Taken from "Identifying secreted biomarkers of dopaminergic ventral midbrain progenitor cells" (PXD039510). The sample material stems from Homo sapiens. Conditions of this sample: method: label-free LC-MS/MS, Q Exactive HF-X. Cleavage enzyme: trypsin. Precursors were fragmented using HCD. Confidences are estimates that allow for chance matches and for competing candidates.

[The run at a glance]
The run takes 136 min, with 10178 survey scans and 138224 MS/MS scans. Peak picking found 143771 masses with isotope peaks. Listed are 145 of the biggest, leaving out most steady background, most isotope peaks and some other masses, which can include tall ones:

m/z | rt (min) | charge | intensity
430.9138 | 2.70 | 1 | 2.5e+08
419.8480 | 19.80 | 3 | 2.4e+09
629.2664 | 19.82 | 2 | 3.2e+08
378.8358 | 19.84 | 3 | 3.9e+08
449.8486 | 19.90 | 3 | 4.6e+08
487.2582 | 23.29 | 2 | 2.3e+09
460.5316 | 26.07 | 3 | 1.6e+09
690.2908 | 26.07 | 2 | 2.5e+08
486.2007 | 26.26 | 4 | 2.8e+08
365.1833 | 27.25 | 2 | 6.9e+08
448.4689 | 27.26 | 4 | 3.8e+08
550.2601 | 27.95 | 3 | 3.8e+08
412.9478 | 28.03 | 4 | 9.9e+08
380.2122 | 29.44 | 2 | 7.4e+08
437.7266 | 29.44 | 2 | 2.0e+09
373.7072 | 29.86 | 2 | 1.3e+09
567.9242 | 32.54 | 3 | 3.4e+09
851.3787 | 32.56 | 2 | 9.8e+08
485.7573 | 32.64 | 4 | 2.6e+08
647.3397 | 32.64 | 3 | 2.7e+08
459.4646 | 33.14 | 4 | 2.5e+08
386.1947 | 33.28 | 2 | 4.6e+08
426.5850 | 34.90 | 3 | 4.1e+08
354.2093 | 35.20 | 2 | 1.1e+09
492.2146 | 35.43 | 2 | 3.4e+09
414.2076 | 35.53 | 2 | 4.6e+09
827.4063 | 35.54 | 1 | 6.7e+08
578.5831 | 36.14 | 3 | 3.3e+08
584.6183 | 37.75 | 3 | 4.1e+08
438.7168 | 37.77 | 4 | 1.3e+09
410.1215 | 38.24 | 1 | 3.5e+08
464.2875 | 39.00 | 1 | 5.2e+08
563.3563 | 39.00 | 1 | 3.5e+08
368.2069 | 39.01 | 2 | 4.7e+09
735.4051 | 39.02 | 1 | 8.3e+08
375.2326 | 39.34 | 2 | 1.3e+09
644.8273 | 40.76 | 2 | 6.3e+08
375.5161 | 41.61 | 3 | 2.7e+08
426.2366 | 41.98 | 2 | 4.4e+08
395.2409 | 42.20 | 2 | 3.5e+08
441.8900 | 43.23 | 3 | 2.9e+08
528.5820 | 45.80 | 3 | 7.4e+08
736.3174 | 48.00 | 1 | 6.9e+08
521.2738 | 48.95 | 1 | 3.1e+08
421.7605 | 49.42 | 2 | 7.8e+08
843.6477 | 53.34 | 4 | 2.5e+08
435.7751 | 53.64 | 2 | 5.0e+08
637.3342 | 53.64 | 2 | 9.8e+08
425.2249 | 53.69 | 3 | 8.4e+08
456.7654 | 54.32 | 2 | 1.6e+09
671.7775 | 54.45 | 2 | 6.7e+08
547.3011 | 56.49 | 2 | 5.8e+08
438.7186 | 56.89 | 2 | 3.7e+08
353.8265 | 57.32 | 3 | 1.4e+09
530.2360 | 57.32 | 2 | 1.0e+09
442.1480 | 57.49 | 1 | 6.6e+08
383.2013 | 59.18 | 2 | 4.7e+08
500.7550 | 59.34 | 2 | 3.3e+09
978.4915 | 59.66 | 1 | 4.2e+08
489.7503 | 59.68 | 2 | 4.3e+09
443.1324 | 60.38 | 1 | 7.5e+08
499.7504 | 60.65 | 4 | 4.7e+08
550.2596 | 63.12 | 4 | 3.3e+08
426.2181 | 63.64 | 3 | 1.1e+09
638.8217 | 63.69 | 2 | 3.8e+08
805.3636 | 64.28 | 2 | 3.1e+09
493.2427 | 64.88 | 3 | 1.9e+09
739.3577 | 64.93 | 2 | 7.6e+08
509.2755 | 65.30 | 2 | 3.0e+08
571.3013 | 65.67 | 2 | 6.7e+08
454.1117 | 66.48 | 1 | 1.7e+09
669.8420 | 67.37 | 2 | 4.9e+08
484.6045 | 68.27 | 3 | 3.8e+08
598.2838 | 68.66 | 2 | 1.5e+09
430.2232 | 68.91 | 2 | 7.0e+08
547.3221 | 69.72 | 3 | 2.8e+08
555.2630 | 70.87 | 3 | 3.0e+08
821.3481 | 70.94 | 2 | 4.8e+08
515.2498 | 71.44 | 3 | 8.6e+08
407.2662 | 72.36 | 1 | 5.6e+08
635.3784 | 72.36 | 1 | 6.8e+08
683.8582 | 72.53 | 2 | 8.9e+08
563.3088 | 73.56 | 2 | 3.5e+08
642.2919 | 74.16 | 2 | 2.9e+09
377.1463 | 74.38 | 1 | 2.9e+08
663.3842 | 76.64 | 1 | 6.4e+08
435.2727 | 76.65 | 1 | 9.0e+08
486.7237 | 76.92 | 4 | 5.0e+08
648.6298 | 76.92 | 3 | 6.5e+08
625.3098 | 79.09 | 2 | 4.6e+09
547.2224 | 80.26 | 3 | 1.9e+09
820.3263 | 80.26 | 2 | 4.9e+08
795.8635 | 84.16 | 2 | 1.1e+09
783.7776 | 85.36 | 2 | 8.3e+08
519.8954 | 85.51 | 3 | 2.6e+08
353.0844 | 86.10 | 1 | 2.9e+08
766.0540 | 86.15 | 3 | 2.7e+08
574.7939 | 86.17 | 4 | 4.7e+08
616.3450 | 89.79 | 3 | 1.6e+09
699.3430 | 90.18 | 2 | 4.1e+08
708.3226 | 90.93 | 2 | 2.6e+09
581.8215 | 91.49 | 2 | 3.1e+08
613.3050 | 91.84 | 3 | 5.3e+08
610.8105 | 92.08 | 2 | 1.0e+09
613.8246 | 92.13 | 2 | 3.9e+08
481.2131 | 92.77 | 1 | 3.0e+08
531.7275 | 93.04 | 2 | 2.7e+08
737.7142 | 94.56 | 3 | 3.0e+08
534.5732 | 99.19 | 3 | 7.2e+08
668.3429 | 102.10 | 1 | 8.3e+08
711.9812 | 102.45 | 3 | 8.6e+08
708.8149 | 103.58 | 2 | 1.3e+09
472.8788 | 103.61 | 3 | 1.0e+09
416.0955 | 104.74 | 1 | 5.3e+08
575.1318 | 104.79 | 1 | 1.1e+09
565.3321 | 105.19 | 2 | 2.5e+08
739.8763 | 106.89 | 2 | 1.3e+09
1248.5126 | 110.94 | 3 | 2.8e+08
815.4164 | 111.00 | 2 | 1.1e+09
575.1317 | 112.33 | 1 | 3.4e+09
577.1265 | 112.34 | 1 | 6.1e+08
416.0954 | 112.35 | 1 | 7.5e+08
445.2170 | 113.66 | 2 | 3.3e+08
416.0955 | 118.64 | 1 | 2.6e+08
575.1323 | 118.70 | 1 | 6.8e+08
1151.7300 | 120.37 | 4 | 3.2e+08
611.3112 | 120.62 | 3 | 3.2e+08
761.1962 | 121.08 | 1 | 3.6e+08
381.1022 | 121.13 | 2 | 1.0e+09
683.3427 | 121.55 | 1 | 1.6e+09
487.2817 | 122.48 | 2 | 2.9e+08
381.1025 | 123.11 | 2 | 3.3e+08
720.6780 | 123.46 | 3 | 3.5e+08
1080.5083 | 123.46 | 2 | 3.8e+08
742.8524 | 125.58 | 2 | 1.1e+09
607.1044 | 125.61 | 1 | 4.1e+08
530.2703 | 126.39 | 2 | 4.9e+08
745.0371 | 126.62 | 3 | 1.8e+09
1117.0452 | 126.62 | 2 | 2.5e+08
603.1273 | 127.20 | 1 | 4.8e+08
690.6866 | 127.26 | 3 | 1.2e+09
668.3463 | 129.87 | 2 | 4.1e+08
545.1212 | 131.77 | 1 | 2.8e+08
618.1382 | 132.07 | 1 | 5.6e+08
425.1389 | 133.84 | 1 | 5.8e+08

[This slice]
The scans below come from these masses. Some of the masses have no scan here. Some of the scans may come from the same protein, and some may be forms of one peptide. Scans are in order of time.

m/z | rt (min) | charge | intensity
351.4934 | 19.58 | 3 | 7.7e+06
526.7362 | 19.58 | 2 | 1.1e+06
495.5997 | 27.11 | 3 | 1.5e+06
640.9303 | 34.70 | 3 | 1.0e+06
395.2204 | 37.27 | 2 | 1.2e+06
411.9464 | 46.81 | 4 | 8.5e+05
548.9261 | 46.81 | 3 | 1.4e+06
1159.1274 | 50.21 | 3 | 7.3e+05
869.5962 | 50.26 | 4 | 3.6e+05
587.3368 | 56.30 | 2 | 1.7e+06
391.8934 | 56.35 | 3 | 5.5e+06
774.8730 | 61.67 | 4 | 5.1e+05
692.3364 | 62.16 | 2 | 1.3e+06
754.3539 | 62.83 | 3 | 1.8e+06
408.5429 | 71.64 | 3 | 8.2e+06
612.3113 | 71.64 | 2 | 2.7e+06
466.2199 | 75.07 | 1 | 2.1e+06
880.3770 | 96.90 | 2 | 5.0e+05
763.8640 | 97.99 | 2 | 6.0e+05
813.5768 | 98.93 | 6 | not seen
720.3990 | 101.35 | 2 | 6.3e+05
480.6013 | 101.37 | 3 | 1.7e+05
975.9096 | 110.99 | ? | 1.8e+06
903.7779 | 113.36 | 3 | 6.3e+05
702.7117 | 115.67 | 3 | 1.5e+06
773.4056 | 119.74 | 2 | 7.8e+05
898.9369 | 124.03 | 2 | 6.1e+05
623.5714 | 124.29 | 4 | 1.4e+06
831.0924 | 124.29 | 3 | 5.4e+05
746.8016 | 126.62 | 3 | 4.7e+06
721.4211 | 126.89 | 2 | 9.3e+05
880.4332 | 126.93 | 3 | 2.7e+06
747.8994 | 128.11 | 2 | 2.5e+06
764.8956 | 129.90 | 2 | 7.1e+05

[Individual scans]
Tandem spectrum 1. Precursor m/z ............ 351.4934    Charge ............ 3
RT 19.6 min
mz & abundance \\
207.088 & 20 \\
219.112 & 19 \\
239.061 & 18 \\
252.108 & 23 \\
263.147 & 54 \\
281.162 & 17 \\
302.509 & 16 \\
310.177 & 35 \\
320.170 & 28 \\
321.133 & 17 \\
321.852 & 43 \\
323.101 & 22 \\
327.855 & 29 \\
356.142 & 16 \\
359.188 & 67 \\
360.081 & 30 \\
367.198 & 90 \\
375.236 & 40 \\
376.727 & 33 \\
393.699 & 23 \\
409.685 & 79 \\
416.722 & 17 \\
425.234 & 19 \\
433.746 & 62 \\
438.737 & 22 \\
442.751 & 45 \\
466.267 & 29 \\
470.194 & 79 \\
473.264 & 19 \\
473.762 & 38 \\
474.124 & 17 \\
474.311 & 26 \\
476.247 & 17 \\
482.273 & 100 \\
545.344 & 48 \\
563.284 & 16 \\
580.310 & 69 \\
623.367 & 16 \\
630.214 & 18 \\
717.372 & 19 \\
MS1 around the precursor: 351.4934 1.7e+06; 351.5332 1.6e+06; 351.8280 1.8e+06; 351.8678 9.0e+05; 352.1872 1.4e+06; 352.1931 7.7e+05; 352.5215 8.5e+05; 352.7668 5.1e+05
Assignments:
310.177: y2 +YK
367.198: y3 +G
466.267: y4 +V
580.310: y5 +N
717.372: y6 +H
359.188: y6++
470.194: y7++ +C(+119.00)
563.284: y5-NH3
474.124: internal-C(+119.00)HN
What it could be:
1. LC(+119.00)HNVGYK (probable, 90%)
Source protein: Secreted frizzled-related protein 1 (SFRP1, Q8N474)

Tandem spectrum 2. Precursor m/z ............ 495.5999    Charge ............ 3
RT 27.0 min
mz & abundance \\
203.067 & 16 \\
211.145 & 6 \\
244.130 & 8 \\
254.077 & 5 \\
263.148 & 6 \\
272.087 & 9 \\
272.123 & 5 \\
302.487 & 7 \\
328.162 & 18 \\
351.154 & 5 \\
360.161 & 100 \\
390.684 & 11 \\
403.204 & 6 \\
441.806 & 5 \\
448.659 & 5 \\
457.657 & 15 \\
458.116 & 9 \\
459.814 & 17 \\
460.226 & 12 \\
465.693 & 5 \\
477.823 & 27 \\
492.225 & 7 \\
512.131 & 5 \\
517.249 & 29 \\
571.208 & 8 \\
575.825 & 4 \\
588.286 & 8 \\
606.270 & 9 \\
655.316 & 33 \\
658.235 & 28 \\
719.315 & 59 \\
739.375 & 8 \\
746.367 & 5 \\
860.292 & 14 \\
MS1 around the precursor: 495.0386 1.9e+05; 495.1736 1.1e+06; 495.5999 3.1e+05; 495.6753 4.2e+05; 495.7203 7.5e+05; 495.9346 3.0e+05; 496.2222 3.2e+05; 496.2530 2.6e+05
Assignments:
403.204: y5
460.226: y6 +G
517.249: y7 +G
588.286: y8 +A
What it could be:
1. LKPLTGEGTAGGGGGGR (probable, 90%)
Source protein: Growth/differentiation factor 11 (GDF11, O95390)

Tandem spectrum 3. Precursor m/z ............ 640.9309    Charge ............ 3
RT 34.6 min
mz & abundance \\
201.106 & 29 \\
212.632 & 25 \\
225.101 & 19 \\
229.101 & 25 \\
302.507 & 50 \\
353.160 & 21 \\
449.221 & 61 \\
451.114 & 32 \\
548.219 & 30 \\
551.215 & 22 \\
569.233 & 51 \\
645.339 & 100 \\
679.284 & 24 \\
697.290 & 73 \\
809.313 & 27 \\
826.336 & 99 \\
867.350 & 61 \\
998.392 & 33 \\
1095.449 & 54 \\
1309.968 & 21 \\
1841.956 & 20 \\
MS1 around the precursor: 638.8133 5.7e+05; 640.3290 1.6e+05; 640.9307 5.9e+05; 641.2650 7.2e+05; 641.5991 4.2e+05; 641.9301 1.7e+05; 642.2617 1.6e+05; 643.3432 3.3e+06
Assignments:
449.221: y4
645.339: y6 +PV
867.350: y7 +C(+119.00)
998.392: y8 +M
1095.449: y9 +P
548.219: y9++
225.101: b2 +HS
353.160: b3 +Q
569.233: b5 +TD
697.290: b6 +Q
826.336: b7 +E
551.215: b5-H2O
679.284: b6-H2O
809.313: b7-NH3
201.106: internal-PM-CO
229.101: internal-PM
451.114: internal-PMC(+119.00)
What it could be:
1. HSQTDQEPMC(+119.00)PVGMNK (probable, 90%)
Source protein: Collagen alpha-2(IV) chain (COL4A2, P08572)

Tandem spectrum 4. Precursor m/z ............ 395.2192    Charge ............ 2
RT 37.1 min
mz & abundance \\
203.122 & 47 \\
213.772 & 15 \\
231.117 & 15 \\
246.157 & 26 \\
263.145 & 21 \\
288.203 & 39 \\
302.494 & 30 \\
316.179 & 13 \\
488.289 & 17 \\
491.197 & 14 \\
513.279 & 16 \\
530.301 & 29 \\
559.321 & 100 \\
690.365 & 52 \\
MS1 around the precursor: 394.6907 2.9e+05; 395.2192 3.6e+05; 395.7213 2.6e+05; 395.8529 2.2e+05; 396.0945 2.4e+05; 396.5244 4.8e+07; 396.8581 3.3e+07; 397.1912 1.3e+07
Assignments:
246.157: y2 +AR
559.321: y5 +ALE
690.365: y6 +M
231.117: b2 +VM
203.122: a2
What it could be:
1. VMALEAR (confident, 99%)
Source protein: Noelin-2 (OLFM2, O95897)

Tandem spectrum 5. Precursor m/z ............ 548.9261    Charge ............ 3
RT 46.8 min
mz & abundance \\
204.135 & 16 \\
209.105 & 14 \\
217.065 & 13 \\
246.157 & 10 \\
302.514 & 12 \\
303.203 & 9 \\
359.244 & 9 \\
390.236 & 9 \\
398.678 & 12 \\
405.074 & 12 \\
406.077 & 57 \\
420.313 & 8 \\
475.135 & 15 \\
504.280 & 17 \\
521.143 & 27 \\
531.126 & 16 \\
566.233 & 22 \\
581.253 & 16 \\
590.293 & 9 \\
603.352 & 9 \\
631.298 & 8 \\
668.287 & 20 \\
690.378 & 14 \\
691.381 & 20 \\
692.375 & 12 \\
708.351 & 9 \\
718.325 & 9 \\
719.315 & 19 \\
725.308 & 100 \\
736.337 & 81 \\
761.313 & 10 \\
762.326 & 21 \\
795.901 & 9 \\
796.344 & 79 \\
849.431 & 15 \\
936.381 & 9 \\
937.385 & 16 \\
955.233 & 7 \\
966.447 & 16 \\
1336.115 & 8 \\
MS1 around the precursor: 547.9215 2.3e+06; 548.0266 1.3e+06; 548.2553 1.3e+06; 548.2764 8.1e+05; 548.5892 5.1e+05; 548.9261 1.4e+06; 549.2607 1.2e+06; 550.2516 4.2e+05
Assignments:
246.157: y2 +AR
359.244: y3 +L
581.253: y4 +C(+119.00)
668.287: y5 +S
725.308: y6 +G
796.344: y7 +A
398.678: y7++
966.447: y9 +GL
209.105: b2 +AH
566.233: b5 +NQD
736.337: b7 +LG
849.431: b8 +L
718.325: b7-H2O
719.315: b7-NH3
What it could be:
1. AHNQDLGLAGSC(+119.00)LAR (probable, 90%)
Source protein: Collagen alpha-2(IV) chain (COL4A2, P08572)

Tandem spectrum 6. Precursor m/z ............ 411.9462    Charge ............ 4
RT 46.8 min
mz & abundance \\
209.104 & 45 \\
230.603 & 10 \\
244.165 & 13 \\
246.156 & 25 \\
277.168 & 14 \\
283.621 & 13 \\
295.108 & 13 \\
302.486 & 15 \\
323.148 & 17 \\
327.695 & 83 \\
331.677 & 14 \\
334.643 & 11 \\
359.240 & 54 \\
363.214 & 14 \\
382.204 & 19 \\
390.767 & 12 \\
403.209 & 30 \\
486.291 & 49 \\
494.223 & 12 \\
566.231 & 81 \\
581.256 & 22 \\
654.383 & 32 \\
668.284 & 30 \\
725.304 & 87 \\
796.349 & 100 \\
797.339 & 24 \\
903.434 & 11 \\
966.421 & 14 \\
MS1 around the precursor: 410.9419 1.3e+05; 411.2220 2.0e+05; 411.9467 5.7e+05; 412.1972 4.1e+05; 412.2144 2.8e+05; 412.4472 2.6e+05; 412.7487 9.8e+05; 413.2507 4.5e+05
The same neutral mass as scan 5, in a different charge state and at about the same time. Recurring here: that scan's b2, b5, y2, y3, y4, y5, y6 and y7.
Assignments:
246.156: y2 +AR
359.240: y3 +L
581.256: y4 +C(+119.00)
668.284: y5 +S
334.643: y5++
725.304: y6 +G
796.349: y7 +A
209.104: b2 +AH
323.148: b3 +N
566.231: b5 +QD
283.621: b5++
903.434: b9-NH3
What it could be:
1. AHNQDLGLAGSC(+119.00)LAR (probable, 90%)
Source protein: Collagen alpha-2(IV) chain (COL4A2, P08572)

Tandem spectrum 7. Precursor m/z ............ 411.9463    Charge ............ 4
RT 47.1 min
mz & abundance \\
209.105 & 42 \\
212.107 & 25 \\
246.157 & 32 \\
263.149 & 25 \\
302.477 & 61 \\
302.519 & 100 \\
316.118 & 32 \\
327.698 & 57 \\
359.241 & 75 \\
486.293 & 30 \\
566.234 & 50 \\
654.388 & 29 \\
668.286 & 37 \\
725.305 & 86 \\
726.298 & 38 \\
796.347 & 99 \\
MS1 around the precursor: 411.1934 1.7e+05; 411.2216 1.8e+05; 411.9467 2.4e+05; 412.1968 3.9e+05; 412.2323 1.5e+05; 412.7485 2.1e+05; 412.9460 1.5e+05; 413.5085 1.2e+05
The same neutral mass as scan 5, at another charge and at about the same time. Shared peaks include that scan's b2, b5, y2, y3, y5, y6 and y7.
Assignments:
246.157: y2 +AR
359.241: y3 +L
668.286: y5 +SC(+119.00)
725.305: y6 +G
796.347: y7 +A
209.105: b2 +AH
566.234: b5 +NQD
What it could be:
1. AHNQDLGLAGSC(+119.00)LAR (probable, 85%)
Source protein: Collagen alpha-2(IV) chain (COL4A2, P08572)

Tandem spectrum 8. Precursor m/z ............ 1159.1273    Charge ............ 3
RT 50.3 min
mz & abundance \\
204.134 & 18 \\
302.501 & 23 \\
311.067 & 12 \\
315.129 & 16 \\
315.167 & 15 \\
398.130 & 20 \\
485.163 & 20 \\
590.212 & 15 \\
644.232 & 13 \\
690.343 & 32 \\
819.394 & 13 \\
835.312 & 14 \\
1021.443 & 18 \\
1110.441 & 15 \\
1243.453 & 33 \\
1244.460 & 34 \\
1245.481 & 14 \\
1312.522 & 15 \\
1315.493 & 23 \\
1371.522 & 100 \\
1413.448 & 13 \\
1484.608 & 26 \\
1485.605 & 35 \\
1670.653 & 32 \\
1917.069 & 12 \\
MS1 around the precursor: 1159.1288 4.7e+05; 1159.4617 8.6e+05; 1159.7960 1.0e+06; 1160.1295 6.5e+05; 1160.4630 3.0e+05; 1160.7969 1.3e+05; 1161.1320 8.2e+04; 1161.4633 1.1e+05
Assignments:
204.134: y2 +GK
690.343: y7
819.394: y8 +E
1021.443: y10 +SD
1243.453: y11 +C(+119.00)
1371.522: y13 +GA
1484.608: y14 +I
1670.653: y16 +GE
590.212: b7
835.312: b10 +ASS
315.167: y3-H2O
1312.522: y24-NH3++
398.130: b5-H2O
485.163: b6-H2O
315.129: internal-EQG
1244.460: y11 isotope
1485.605: y14 isotope
What it could be:
1. EGGGDSSASSPTEEEQEQGEIGAC(+119.00)SDEGTAQEGK (possible, 40%)
Source protein: MARCKS-related protein (MARCKSL1, P49006), if the peptide is right

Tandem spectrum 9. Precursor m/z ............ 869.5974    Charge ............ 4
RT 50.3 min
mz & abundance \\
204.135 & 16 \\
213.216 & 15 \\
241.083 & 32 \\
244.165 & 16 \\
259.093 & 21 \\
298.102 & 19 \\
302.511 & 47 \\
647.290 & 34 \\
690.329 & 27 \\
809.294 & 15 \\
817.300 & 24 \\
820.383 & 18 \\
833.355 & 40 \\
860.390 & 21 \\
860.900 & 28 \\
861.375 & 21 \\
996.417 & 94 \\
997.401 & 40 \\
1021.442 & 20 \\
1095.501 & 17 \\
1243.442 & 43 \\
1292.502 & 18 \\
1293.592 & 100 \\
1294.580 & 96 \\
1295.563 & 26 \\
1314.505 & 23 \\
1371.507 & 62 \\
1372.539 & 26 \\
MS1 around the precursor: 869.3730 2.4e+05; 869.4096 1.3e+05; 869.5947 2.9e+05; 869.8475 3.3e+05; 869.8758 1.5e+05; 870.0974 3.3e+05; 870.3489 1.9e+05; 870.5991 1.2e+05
Assignments:
204.135: y2 +GK
690.329: y7
1021.442: y10 +SDE
1243.442: y11 +C(+119.00)
1314.505: y12 +A
1371.507: y13 +G
817.300: b10-H2O
What it could be:
1. EGGGDSSASSPTEEEQEQGEIGAC(+119.00)SDEGTAQEGK (possible, 40%)
Source protein: MARCKS-related protein (MARCKSL1, P49006), if the peptide is right

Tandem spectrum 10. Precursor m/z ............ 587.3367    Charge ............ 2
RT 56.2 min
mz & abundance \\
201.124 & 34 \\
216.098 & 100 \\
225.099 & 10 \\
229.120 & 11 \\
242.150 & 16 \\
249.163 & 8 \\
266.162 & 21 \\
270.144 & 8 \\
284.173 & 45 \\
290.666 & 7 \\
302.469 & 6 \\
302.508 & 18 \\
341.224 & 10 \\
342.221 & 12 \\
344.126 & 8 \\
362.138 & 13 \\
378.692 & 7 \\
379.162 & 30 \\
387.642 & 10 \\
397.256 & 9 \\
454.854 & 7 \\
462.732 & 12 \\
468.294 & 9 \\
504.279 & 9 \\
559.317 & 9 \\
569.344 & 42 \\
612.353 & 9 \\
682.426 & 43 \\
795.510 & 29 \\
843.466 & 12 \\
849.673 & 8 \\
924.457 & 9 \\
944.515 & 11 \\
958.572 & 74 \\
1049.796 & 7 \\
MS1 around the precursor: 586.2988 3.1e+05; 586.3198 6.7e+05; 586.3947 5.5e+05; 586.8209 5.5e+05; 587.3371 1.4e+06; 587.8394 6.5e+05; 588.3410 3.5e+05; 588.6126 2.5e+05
Assignments:
284.173: y2 +HK
397.256: y3 +I
468.294: y4 +A
569.344: y5 +T
682.426: y6 +L
795.510: y7 +L
958.572: y8 +Y
216.098: b2 +SQ
379.162: b3 +Y
266.162: y2-H2O
362.138: b3-NH3
What it could be:
1. SQYLLTAIHK (confident, 99%)
Source protein: Secreted frizzled-related protein 1 (SFRP1, Q8N474)

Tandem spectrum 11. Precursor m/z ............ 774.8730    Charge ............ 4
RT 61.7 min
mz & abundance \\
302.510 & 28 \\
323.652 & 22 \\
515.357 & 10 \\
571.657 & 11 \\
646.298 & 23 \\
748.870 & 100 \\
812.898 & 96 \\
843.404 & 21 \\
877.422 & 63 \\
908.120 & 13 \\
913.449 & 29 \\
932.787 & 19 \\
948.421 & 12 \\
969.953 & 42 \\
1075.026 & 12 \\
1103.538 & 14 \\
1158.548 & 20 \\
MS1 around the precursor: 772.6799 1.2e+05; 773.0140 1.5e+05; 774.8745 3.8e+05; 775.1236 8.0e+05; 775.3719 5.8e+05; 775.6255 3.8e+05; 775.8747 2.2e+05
Assignments:
646.298: y6
323.652: y6++
913.449: y9 +PGL
748.870: y15++
812.898: y17++ +GA
877.422: y18++ +E
969.953: y20++ +GQ
1075.026: y22++ +PI
1103.538: y23++ +G
843.404: y26+++ +GHQ
948.421: b10
1158.548: b12 +PI
What it could be:
1. GDEGPIGHQGPIGQEGAP(+15.99)GRP(+15.99)GSPGLP(+15.99)GMP(+15.99)GR (unlikely, 30%)
Source protein: Collagen alpha-2(IV) chain (COL4A2, P08572), if the peptide is right

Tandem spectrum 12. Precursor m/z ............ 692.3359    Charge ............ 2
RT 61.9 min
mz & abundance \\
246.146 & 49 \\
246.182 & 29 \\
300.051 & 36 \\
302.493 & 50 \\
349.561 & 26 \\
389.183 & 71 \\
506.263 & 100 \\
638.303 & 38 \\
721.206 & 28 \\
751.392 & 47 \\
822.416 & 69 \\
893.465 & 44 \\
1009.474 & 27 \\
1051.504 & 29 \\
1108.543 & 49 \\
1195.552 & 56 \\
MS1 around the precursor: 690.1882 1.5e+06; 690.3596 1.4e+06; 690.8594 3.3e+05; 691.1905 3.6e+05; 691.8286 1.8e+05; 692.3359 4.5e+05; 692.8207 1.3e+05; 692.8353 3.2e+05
Assignments:
246.182: y2 +VK
638.303: y5 +GC(+119.00)L
751.392: y6 +L
822.416: y7 +A
893.465: y8 +A
1108.543: y11 +GGT
What it could be:
1. STSGGTAALGC(+119.00)LVK (possible, 40%)
Source protein: Immunoglobulin gamma-1 heavy chain (P0DOX5) (or a close relative), if the peptide is right

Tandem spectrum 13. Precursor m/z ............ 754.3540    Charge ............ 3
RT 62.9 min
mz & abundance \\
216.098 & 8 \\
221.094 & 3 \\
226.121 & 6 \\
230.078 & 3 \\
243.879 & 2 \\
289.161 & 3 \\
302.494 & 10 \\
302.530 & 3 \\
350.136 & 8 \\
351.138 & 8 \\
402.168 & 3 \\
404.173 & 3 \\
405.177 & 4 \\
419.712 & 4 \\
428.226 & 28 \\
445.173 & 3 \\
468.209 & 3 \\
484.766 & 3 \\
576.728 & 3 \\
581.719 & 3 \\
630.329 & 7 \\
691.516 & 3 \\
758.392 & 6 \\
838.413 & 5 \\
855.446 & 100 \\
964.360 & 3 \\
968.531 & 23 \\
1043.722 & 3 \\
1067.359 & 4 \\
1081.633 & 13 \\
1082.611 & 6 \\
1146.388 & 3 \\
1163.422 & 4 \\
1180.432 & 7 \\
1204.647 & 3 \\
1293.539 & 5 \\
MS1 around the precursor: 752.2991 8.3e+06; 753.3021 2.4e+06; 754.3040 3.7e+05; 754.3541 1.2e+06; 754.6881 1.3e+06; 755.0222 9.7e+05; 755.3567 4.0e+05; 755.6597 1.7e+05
Assignments:
289.161: y2 +NR
630.329: y5 +NQV
758.392: y6 +Q
855.446: y7 +P
428.226: y7++
968.531: y8 +I
484.766: y8++
1081.633: y9 +I
216.098: b2 +NT
445.173: b4 +ND
1067.359: b9
1180.432: b10 +I
1293.539: b11 +I
838.413: y7-NH3
419.712: y7-NH3++
1163.422: b10-NH3
226.121: internal-PQ
230.078: internal-ND
What it could be:
1. NTNDANSC(+119.00)QIIIPQNQVNR (likely, 80%)
Source protein: Rab GDP dissociation inhibitor beta (GDI2, P50395) (or a close relative), if the peptide is right

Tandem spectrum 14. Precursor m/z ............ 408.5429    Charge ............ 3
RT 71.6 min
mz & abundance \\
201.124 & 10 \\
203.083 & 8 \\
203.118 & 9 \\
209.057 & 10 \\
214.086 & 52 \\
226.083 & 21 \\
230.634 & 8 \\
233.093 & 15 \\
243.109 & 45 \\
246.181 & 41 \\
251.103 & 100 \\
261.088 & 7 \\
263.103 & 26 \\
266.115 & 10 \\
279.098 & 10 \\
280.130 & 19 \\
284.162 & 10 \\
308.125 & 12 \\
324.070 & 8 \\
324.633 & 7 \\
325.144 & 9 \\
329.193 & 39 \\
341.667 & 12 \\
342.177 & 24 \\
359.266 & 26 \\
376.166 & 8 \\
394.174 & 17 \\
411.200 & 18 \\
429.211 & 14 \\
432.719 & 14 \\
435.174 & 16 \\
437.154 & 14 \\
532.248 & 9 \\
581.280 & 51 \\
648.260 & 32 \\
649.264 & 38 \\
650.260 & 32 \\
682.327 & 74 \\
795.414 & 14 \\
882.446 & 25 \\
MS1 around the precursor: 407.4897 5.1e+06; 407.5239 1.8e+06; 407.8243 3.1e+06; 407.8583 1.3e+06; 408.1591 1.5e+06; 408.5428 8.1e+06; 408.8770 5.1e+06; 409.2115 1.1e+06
Assignments:
246.181: y2 +VK
359.266: y3 +L
581.280: y4 +C(+119.00)
682.327: y5 +T
341.667: y5++
795.414: y6 +L
882.446: y7 +S
243.109: b2 +NQ
342.177: b3 +V
429.211: b4 +S
432.719: y7-H2O++
226.083: b2-NH3
411.200: b4-H2O
201.124: internal-SL
324.070: internal-TC(+119.00)
435.174: internal-C(+119.00)LV
437.154: internal-LTC(+119.00)
What it could be:
1. NQVSLTC(+119.00)LVK (probable, 90%)
Source protein: Immunoglobulin gamma-1 heavy chain (P0DOX5) (or a close relative)

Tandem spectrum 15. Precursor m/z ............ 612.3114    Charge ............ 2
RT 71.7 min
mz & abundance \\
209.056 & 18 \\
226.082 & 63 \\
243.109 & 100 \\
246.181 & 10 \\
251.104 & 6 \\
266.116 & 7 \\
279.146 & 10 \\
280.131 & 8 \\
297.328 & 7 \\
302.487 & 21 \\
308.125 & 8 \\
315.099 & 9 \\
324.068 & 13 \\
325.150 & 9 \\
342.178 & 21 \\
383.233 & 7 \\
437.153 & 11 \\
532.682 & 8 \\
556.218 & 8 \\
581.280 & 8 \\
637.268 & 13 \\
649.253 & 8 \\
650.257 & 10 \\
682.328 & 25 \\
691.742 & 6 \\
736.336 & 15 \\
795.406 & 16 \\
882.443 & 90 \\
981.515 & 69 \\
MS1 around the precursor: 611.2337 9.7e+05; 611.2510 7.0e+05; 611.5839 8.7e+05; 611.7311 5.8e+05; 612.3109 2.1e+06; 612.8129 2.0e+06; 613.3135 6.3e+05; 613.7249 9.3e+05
Same neutral mass as scan 14, at another charge and at about the same time. Shared peaks include scan 14's b2, b3, y2, y4, y5, y6 and y7.
Assignments:
246.181: y2 +VK
581.280: y4 +C(+119.00)L
682.328: y5 +T
795.406: y6 +L
882.443: y7 +S
981.515: y8 +V
243.109: b2 +NQ
342.178: b3 +V
226.082: b2-NH3
325.150: b3-NH3
324.068: internal-TC(+119.00)
437.153: internal-LTC(+119.00)
What it could be:
1. NQVSLTC(+119.00)LVK (probable, 85%)
Source protein: Immunoglobulin gamma-1 heavy chain (P0DOX5) (or a close relative)

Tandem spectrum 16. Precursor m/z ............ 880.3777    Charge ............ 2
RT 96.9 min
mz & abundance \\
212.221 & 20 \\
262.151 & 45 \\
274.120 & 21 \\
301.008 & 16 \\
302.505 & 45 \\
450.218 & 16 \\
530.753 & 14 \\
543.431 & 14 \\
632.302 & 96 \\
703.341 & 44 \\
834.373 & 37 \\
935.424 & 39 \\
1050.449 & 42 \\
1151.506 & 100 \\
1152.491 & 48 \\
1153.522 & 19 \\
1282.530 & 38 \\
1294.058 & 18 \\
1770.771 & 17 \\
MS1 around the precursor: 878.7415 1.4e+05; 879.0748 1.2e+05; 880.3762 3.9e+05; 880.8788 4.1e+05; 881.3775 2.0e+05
Assignments:
262.151: y2 +SR
632.302: y6
703.341: y7 +A
834.373: y8 +M
935.424: y9 +T
1050.449: y10 +D
1151.506: y11 +T
1282.530: y12 +M
274.120: b3-H2O
What it could be:
1. FGSWMTDTMAPSADSR (confident, 99%)
Source protein: Noelin-2 (OLFM2, O95897)

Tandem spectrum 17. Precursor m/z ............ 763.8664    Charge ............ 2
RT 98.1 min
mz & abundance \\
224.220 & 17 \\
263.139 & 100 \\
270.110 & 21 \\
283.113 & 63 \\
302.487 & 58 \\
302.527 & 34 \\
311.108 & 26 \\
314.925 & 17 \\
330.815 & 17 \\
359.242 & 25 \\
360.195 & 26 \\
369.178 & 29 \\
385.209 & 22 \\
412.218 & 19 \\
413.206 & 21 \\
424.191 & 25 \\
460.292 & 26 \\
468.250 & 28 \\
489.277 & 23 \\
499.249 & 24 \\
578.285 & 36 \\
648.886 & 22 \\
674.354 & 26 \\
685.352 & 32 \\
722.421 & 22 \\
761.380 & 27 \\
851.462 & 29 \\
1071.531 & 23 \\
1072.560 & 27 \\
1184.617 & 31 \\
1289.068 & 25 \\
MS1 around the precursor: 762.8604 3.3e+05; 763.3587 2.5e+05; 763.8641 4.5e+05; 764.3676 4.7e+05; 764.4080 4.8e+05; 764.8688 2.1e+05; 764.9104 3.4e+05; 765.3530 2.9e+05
Assignments: -
What it could be: not identified

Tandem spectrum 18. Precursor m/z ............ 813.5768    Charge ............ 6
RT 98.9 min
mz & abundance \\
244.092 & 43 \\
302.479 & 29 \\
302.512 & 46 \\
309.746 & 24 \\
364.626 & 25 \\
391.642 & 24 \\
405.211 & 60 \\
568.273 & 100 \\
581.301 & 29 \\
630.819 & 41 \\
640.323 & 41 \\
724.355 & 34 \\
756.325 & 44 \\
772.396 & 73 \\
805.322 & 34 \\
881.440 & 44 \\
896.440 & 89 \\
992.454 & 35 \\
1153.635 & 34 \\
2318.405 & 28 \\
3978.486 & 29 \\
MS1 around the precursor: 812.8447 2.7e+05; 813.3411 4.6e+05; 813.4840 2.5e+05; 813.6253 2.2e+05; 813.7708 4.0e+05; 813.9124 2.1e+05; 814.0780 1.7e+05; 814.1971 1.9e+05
Assignments: -
What it could be: no confident match

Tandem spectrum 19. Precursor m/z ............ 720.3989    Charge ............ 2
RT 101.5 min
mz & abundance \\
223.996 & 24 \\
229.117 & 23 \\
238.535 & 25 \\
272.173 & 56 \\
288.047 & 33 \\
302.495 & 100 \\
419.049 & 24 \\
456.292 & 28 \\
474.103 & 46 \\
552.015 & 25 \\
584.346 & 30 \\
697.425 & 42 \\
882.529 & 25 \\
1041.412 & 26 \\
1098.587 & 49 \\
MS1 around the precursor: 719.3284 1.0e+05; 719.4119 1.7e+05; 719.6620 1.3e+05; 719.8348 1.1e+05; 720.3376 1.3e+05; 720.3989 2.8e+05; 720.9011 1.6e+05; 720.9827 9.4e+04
Assignments:
272.173: y2 +PR
456.292: y4 +AI
584.346: y5 +Q
697.425: y6 +I
882.529: y8 +NA
1098.587: y10 +SE
229.117: b2 +LD
What it could be:
1. LDLSENAIQAIPR (confident, 99%)
Source protein: Slit homolog 1 protein (SLIT1, O75093)

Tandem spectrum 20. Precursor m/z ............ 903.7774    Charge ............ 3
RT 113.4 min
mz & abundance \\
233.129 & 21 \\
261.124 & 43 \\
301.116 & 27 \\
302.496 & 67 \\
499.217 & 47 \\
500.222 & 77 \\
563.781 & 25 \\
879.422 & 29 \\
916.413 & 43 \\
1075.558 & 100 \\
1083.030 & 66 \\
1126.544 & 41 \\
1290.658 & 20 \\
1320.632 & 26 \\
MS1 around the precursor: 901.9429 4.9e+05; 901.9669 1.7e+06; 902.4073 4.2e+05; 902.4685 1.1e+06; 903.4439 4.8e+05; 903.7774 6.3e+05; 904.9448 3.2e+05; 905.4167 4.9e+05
Assignments:
879.422: y8
1075.558: y10 +PV
1320.632: y13 +GGM
916.413: b8
1126.544: b10 +PL
563.781: b10++
What it could be:
1. HYTLNSEAPLYVGGMPVDVNSAAFR at M+1 (possible, 60%)
Source protein: Slit homolog 1 protein (SLIT1, O75093), if the peptide is right

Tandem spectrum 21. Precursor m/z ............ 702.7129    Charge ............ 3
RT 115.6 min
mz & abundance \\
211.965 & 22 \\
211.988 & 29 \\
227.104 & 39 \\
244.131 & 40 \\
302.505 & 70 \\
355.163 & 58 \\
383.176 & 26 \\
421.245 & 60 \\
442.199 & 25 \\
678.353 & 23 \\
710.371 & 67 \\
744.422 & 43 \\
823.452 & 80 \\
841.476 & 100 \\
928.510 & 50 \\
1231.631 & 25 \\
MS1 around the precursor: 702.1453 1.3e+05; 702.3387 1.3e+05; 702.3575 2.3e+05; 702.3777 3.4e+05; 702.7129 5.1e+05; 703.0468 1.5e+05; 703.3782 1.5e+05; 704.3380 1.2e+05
Assignments:
744.422: y7
841.476: y8 +P
421.245: y8++
928.510: y9 +S
710.371: b7
823.452: b8 +L
244.131: y2-H2O
227.104: internal-PE
355.163: internal-PEQ
What it could be:
1. LPEAEGLLPEQSPAGLLQDK at M+1 (probable, 90%)
Source protein: Draxin (DRAXIN, Q8NBI3)

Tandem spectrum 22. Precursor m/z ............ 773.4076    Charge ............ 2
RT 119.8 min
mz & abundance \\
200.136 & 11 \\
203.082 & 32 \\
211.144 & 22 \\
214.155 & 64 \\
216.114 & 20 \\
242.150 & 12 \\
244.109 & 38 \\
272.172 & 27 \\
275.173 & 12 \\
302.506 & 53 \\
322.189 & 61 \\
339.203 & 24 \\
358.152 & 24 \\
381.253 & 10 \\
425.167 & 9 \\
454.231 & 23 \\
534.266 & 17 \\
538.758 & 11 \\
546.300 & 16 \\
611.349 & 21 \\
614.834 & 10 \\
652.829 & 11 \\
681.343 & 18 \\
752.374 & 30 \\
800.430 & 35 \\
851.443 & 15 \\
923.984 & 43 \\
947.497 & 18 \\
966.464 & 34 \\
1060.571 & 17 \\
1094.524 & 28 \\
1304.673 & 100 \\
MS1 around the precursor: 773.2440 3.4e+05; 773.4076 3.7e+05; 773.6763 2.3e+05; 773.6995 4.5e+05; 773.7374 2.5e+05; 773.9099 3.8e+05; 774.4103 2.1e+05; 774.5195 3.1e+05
Assignments:
322.189: y2 +FR
534.266: y4 +PD
681.343: y5 +F
752.374: y6 +A
851.443: y7 +V
966.464: y8 +D
1094.524: y9 +Q
1304.673: y11 +PL
652.829: y11++
242.150: b2 +QI
339.203: b3 +P
538.758: y9-H2O++
214.155: a2
211.144: internal-IP
454.231: internal-PLQD
What it could be:
1. QIPLQDVAFPDFR (confident, 99%)
Source protein: Slit homolog 1 protein (SLIT1, O75093)

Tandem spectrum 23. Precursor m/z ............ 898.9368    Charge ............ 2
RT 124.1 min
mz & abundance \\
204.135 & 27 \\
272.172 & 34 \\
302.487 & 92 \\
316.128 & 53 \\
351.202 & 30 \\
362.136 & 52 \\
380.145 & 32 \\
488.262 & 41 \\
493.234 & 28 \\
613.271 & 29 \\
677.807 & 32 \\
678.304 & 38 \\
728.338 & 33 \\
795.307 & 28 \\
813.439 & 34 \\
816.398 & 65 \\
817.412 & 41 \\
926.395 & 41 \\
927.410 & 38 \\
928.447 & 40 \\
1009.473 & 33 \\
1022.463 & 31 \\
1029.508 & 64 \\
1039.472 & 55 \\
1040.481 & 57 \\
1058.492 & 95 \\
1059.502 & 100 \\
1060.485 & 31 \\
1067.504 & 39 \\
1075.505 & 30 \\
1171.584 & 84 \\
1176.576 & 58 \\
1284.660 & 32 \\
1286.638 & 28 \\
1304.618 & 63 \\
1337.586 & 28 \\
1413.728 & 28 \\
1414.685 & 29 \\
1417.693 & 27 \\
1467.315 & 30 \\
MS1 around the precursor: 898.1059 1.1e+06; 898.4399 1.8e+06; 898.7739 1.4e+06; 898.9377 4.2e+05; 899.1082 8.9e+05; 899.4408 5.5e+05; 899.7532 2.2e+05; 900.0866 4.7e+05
Assignments:
272.172: y2 +PR
813.439: y6
928.447: y7 +D
1029.508: y8 +T
1176.576: y9 +F
1304.618: y10 +Q
380.145: b3 +DTY
493.234: b4 +L
1286.638: y10-H2O
362.136: b3-H2O
What it could be:
1. DTYLQFTDLQNWPR (confident, 99%)
Source protein: Slit homolog 1 protein (SLIT1, O75093)

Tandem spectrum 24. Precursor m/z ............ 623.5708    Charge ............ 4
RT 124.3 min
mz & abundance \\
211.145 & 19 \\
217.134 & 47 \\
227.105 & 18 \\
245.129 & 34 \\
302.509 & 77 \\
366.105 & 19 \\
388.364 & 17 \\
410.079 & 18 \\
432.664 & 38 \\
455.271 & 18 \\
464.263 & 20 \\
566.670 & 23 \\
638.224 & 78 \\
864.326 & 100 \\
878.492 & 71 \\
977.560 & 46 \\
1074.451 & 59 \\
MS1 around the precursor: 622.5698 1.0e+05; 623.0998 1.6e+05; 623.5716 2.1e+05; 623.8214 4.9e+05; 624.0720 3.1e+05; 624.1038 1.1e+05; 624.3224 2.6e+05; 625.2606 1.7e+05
Assignments:
638.224: y5
864.326: y7 +PE
432.664: y7++
1074.451: y9 +PI
464.263: b5
878.492: b9
977.560: b10 +V
211.145: internal-PI
217.134: internal-PF-CO
245.129: internal-PF
What it could be:
1. AVVHGILMGVPVPFPIPEPDGC(+119.00)K (unlikely, 35%)
Source protein: NPC intracellular cholesterol transporter 2 (NPC2, P61916), if the peptide is right

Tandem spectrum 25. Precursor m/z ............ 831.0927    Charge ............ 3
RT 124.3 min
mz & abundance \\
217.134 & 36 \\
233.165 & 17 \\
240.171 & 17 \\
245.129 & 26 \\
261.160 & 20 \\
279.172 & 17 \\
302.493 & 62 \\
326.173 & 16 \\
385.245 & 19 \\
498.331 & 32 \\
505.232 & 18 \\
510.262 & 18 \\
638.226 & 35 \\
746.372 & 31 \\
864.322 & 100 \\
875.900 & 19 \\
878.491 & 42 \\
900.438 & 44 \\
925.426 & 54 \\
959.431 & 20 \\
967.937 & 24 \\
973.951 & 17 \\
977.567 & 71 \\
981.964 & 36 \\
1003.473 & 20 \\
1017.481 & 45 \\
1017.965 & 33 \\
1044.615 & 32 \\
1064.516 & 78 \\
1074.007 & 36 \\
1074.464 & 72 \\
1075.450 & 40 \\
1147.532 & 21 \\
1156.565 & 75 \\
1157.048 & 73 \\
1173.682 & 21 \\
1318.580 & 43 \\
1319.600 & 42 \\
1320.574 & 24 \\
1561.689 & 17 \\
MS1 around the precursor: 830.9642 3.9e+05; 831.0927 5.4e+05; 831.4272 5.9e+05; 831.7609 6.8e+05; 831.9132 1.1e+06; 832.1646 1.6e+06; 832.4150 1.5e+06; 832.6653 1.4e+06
Assignments:
638.226: y5
864.322: y7 +PE
1074.464: y9 +PI
1318.580: y11 +PF
878.491: b9
977.567: b10 +V
1173.682: b12 +PV
What it could be:
1. AVVHGILMGVPVPFPIPEPDGC(+119.00)K (unlikely, 35%)
Source protein: NPC intracellular cholesterol transporter 2 (NPC2, P61916), if the peptide is right

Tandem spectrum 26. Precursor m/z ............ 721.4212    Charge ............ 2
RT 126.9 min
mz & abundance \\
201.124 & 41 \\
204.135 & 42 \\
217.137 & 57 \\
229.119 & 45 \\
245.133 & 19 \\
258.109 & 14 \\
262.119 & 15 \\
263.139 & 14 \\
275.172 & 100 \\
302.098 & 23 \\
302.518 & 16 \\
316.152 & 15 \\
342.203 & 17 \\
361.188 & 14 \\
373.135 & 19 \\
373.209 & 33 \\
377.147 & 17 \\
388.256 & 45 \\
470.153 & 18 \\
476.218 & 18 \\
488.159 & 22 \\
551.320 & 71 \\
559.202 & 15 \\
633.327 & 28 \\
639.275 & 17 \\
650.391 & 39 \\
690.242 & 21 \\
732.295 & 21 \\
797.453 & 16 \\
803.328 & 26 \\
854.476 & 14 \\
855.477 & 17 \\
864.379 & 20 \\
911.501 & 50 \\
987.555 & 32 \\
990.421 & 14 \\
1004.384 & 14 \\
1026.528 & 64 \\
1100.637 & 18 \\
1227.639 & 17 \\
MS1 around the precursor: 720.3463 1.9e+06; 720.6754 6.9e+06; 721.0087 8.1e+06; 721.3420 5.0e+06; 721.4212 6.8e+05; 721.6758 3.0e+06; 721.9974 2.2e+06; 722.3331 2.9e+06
Assignments:
373.209: y3 +PEK
633.327: y5 +PY
987.555: y9
1100.637: y10 +L
229.119: b2 +DL
342.203: b3 +L
201.124: a2
What it could be:
1. DLLLGLALPYPEK (probable, 90%)
Source protein: Draxin (DRAXIN, Q8NBI3)

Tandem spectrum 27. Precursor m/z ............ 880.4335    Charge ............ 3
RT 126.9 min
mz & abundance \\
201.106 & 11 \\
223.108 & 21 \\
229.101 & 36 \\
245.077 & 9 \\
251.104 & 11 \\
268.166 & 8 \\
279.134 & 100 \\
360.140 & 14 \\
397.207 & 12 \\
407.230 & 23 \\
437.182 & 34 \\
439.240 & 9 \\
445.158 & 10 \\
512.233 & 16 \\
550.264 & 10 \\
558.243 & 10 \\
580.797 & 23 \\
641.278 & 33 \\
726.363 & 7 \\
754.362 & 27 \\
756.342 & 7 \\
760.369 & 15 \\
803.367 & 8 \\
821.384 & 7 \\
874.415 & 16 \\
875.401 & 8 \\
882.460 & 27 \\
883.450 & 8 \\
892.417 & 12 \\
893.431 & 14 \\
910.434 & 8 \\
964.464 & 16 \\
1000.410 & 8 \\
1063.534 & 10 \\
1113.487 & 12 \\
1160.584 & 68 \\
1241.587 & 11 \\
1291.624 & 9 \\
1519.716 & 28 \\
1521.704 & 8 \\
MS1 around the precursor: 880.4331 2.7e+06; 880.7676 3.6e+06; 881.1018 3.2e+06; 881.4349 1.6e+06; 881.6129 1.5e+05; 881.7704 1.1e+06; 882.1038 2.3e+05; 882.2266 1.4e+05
Assignments:
279.134: y2 +PY
407.230: y3 +K
893.431: y7
964.464: y8 +A
1063.534: y9 +V
1160.584: y10 +P
580.797: y10++
1291.624: y11 +M
1519.716: y13 +PM
760.369: y13++
251.104: b2 +SY
437.182: b3 +W
550.264: b4 +L
910.434: b8
821.384: b7-H2O
892.417: b8-H2O
223.108: a2
201.106: internal-PM-CO
229.101: internal-PM
245.077: internal-ED
268.166: internal-PVA
360.140: internal-PMM
397.207: internal-PVAE
439.240: internal-PLPM
445.158: internal-AEDE
512.233: internal-PVAED
641.278: internal-PVAEDE
What it could be:
1. SYWLSTTAPLPMMPVAEDEIKPY (confident, 99%)
Source protein: Collagen alpha-2(IV) chain (COL4A2, P08572)

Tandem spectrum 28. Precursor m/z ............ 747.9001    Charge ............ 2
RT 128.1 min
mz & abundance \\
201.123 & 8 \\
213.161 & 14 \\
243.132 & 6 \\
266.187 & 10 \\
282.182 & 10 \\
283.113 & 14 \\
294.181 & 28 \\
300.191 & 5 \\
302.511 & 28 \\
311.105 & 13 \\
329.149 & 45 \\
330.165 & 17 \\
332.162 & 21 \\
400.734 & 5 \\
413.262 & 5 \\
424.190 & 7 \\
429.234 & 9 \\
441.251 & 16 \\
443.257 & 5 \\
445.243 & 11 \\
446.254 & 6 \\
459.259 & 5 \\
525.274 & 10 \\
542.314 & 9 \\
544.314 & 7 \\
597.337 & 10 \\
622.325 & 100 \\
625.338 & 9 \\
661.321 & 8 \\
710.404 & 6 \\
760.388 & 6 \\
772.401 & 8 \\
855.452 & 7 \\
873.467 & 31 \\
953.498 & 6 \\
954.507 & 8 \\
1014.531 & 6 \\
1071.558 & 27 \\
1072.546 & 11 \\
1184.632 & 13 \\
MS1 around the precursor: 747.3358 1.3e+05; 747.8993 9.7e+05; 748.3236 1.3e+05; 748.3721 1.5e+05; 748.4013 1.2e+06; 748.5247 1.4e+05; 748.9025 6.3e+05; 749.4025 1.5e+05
Assignments:
329.149: y2 +FY
525.274: y4 +PV
622.325: y5 +P
213.161: b2 +IV
300.191: b3 +S
542.314: b5 +LE
710.404: b7 +PA
873.467: b8 +Y
282.182: b3-H2O
855.452: b8-H2O
201.123: internal-SL
243.132: internal-LE
294.181: internal-PPV
330.165: internal-SLE
332.162: internal-PAY
429.234: internal-VSLE
441.251: internal-PPVF
What it could be:
1. IVSLEPAYPPVFY (confident, 99%)
Source protein: Desmoglein-2 (DSG2, Q14126)

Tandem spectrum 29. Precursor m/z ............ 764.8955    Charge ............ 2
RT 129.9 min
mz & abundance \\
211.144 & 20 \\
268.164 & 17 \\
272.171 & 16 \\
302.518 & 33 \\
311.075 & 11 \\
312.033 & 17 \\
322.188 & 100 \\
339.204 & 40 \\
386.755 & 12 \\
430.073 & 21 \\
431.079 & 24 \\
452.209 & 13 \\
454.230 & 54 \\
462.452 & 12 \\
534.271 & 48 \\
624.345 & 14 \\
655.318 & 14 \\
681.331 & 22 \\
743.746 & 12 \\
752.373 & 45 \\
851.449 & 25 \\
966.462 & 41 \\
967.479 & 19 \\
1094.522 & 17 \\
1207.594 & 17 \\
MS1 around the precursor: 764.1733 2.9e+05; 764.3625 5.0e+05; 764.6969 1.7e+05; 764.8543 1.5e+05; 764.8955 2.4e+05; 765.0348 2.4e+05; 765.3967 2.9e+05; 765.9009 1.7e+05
Relative to scan 22, the neutral mass is about 17.02 Da lighter. The peaks in common include that scan's y2, y4, y5, y6, y7, y8 and y9.
Assignments:
322.188: y2 +FR
534.271: y4 +PD
681.331: y5 +F
752.373: y6 +A
851.449: y7 +V
966.462: y8 +D
1094.522: y9 +Q
1207.594: b11
211.144: internal-IP
339.204: internal-PLQ
454.230: internal-PLQD
What it could be:
1. (-17.03)-QIPLQDVAFPDFR (confident, 99%)
Source protein: Slit homolog 1 protein (SLIT1, O75093)

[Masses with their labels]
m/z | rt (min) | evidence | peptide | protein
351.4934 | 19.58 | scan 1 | LC(+119.00)HNVGYK | SFRP1
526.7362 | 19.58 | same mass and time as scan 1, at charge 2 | LC(+119.00)HNVGYK | SFRP1
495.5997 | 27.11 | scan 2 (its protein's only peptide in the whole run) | LKPLTGEGTAGGGGGGR | GDF11 (rests on one peptide)
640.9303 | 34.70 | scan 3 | HSQTDQEPMC(+119.00)PVGMNK | COL4A2
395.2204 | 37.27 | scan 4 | VMALEAR | OLFM2
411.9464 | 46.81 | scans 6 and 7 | AHNQDLGLAGSC(+119.00)LAR | COL4A2
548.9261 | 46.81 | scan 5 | AHNQDLGLAGSC(+119.00)LAR | COL4A2
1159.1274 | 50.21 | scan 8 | EGGGDSSASSPTEEEQEQGEIGAC(+119.00)SDEGTAQEGK (only a guess) | MARCKSL1, if the peptide is right
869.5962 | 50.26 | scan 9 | EGGGDSSASSPTEEEQEQGEIGAC(+119.00)SDEGTAQEGK (only a guess) | MARCKSL1, if the peptide is right
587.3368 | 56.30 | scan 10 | SQYLLTAIHK | SFRP1
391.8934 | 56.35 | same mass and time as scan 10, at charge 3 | SQYLLTAIHK | SFRP1
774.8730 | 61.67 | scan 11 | GDEGPIGHQGPIGQEGAP(+15.99)GRP(+15.99)GSPGLP(+15.99)GMP(+15.99)GR (only a guess) | COL4A2, if the peptide is right
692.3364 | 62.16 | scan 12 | STSGGTAALGC(+119.00)LVK (only a guess) | Immunoglobulin gamma-1 heavy chain (P0DOX5) (or a close relative), if the peptide is right
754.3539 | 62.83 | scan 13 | NTNDANSC(+119.00)QIIIPQNQVNR (uncertain) | GDI2 (or a close relative), if the peptide is right
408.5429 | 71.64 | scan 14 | NQVSLTC(+119.00)LVK | Immunoglobulin gamma-1 heavy chain (P0DOX5) (or a close relative)
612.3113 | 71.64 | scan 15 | NQVSLTC(+119.00)LVK | Immunoglobulin gamma-1 heavy chain (P0DOX5) (or a close relative)
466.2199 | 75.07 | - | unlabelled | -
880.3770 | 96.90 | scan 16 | FGSWMTDTMAPSADSR | OLFM2
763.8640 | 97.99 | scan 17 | unlabelled | -
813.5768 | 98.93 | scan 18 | unlabelled | -
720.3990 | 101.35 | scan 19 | LDLSENAIQAIPR | SLIT1
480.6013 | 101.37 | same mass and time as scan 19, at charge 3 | LDLSENAIQAIPR | SLIT1
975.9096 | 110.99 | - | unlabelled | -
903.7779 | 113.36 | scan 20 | HYTLNSEAPLYVGGMPVDVNSAAFR at M+1 (uncertain) | SLIT1, if the peptide is right
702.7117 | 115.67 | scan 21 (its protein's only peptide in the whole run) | LPEAEGLLPEQSPAGLLQDK at M+1 | DRAXIN (rests on one peptide)
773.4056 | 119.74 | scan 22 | QIPLQDVAFPDFR | SLIT1
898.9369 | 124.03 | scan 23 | DTYLQFTDLQNWPR | SLIT1
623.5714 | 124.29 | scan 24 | AVVHGILMGVPVPFPIPEPDGC(+119.00)K (only a guess) | NPC2, if the peptide is right
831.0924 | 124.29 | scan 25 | AVVHGILMGVPVPFPIPEPDGC(+119.00)K (only a guess) | NPC2, if the peptide is right
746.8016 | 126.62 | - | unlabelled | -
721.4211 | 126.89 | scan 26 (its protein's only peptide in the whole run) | DLLLGLALPYPEK | DRAXIN (rests on one peptide)
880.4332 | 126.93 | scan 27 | SYWLSTTAPLPMMPVAEDEIKPY | COL4A2
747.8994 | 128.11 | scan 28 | IVSLEPAYPPVFY | DSG2
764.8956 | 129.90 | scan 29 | (-17.03)-QIPLQDVAFPDFR | SLIT1

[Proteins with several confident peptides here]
- Scans 1 and 10: 2 peptides of Secreted frizzled-related protein 1 (SFRP1, Q8N474). These scans cover residues 67-74 and 277-286 of its 314 residues.
- Scans 3, 5, 6, 7 and 27: 3 peptides of Collagen alpha-2(IV) chain (COL4A2, P08572). These scans cover residues 1495-1510, 1526-1540 and 1564-1586 of its 1712 residues. Scan 11 may belong here too.
- Scans 4 and 16: 2 peptides of Noelin-2 (OLFM2, O95897). These scans cover residues 179-185 and 214-229 of its 454 residues.
- Scans 19, 22, 23 and 29: 3 peptides of Slit homolog 1 protein (SLIT1, O75093). These scans cover residues 138-150, 706-718 and 1174-1187 of its 1534 residues. Scan 20 may belong here too.
- Scans 21 and 26: 2 peptides of Draxin (DRAXIN, Q8NBI3). These scans cover residues 90-122 of its 349 residues.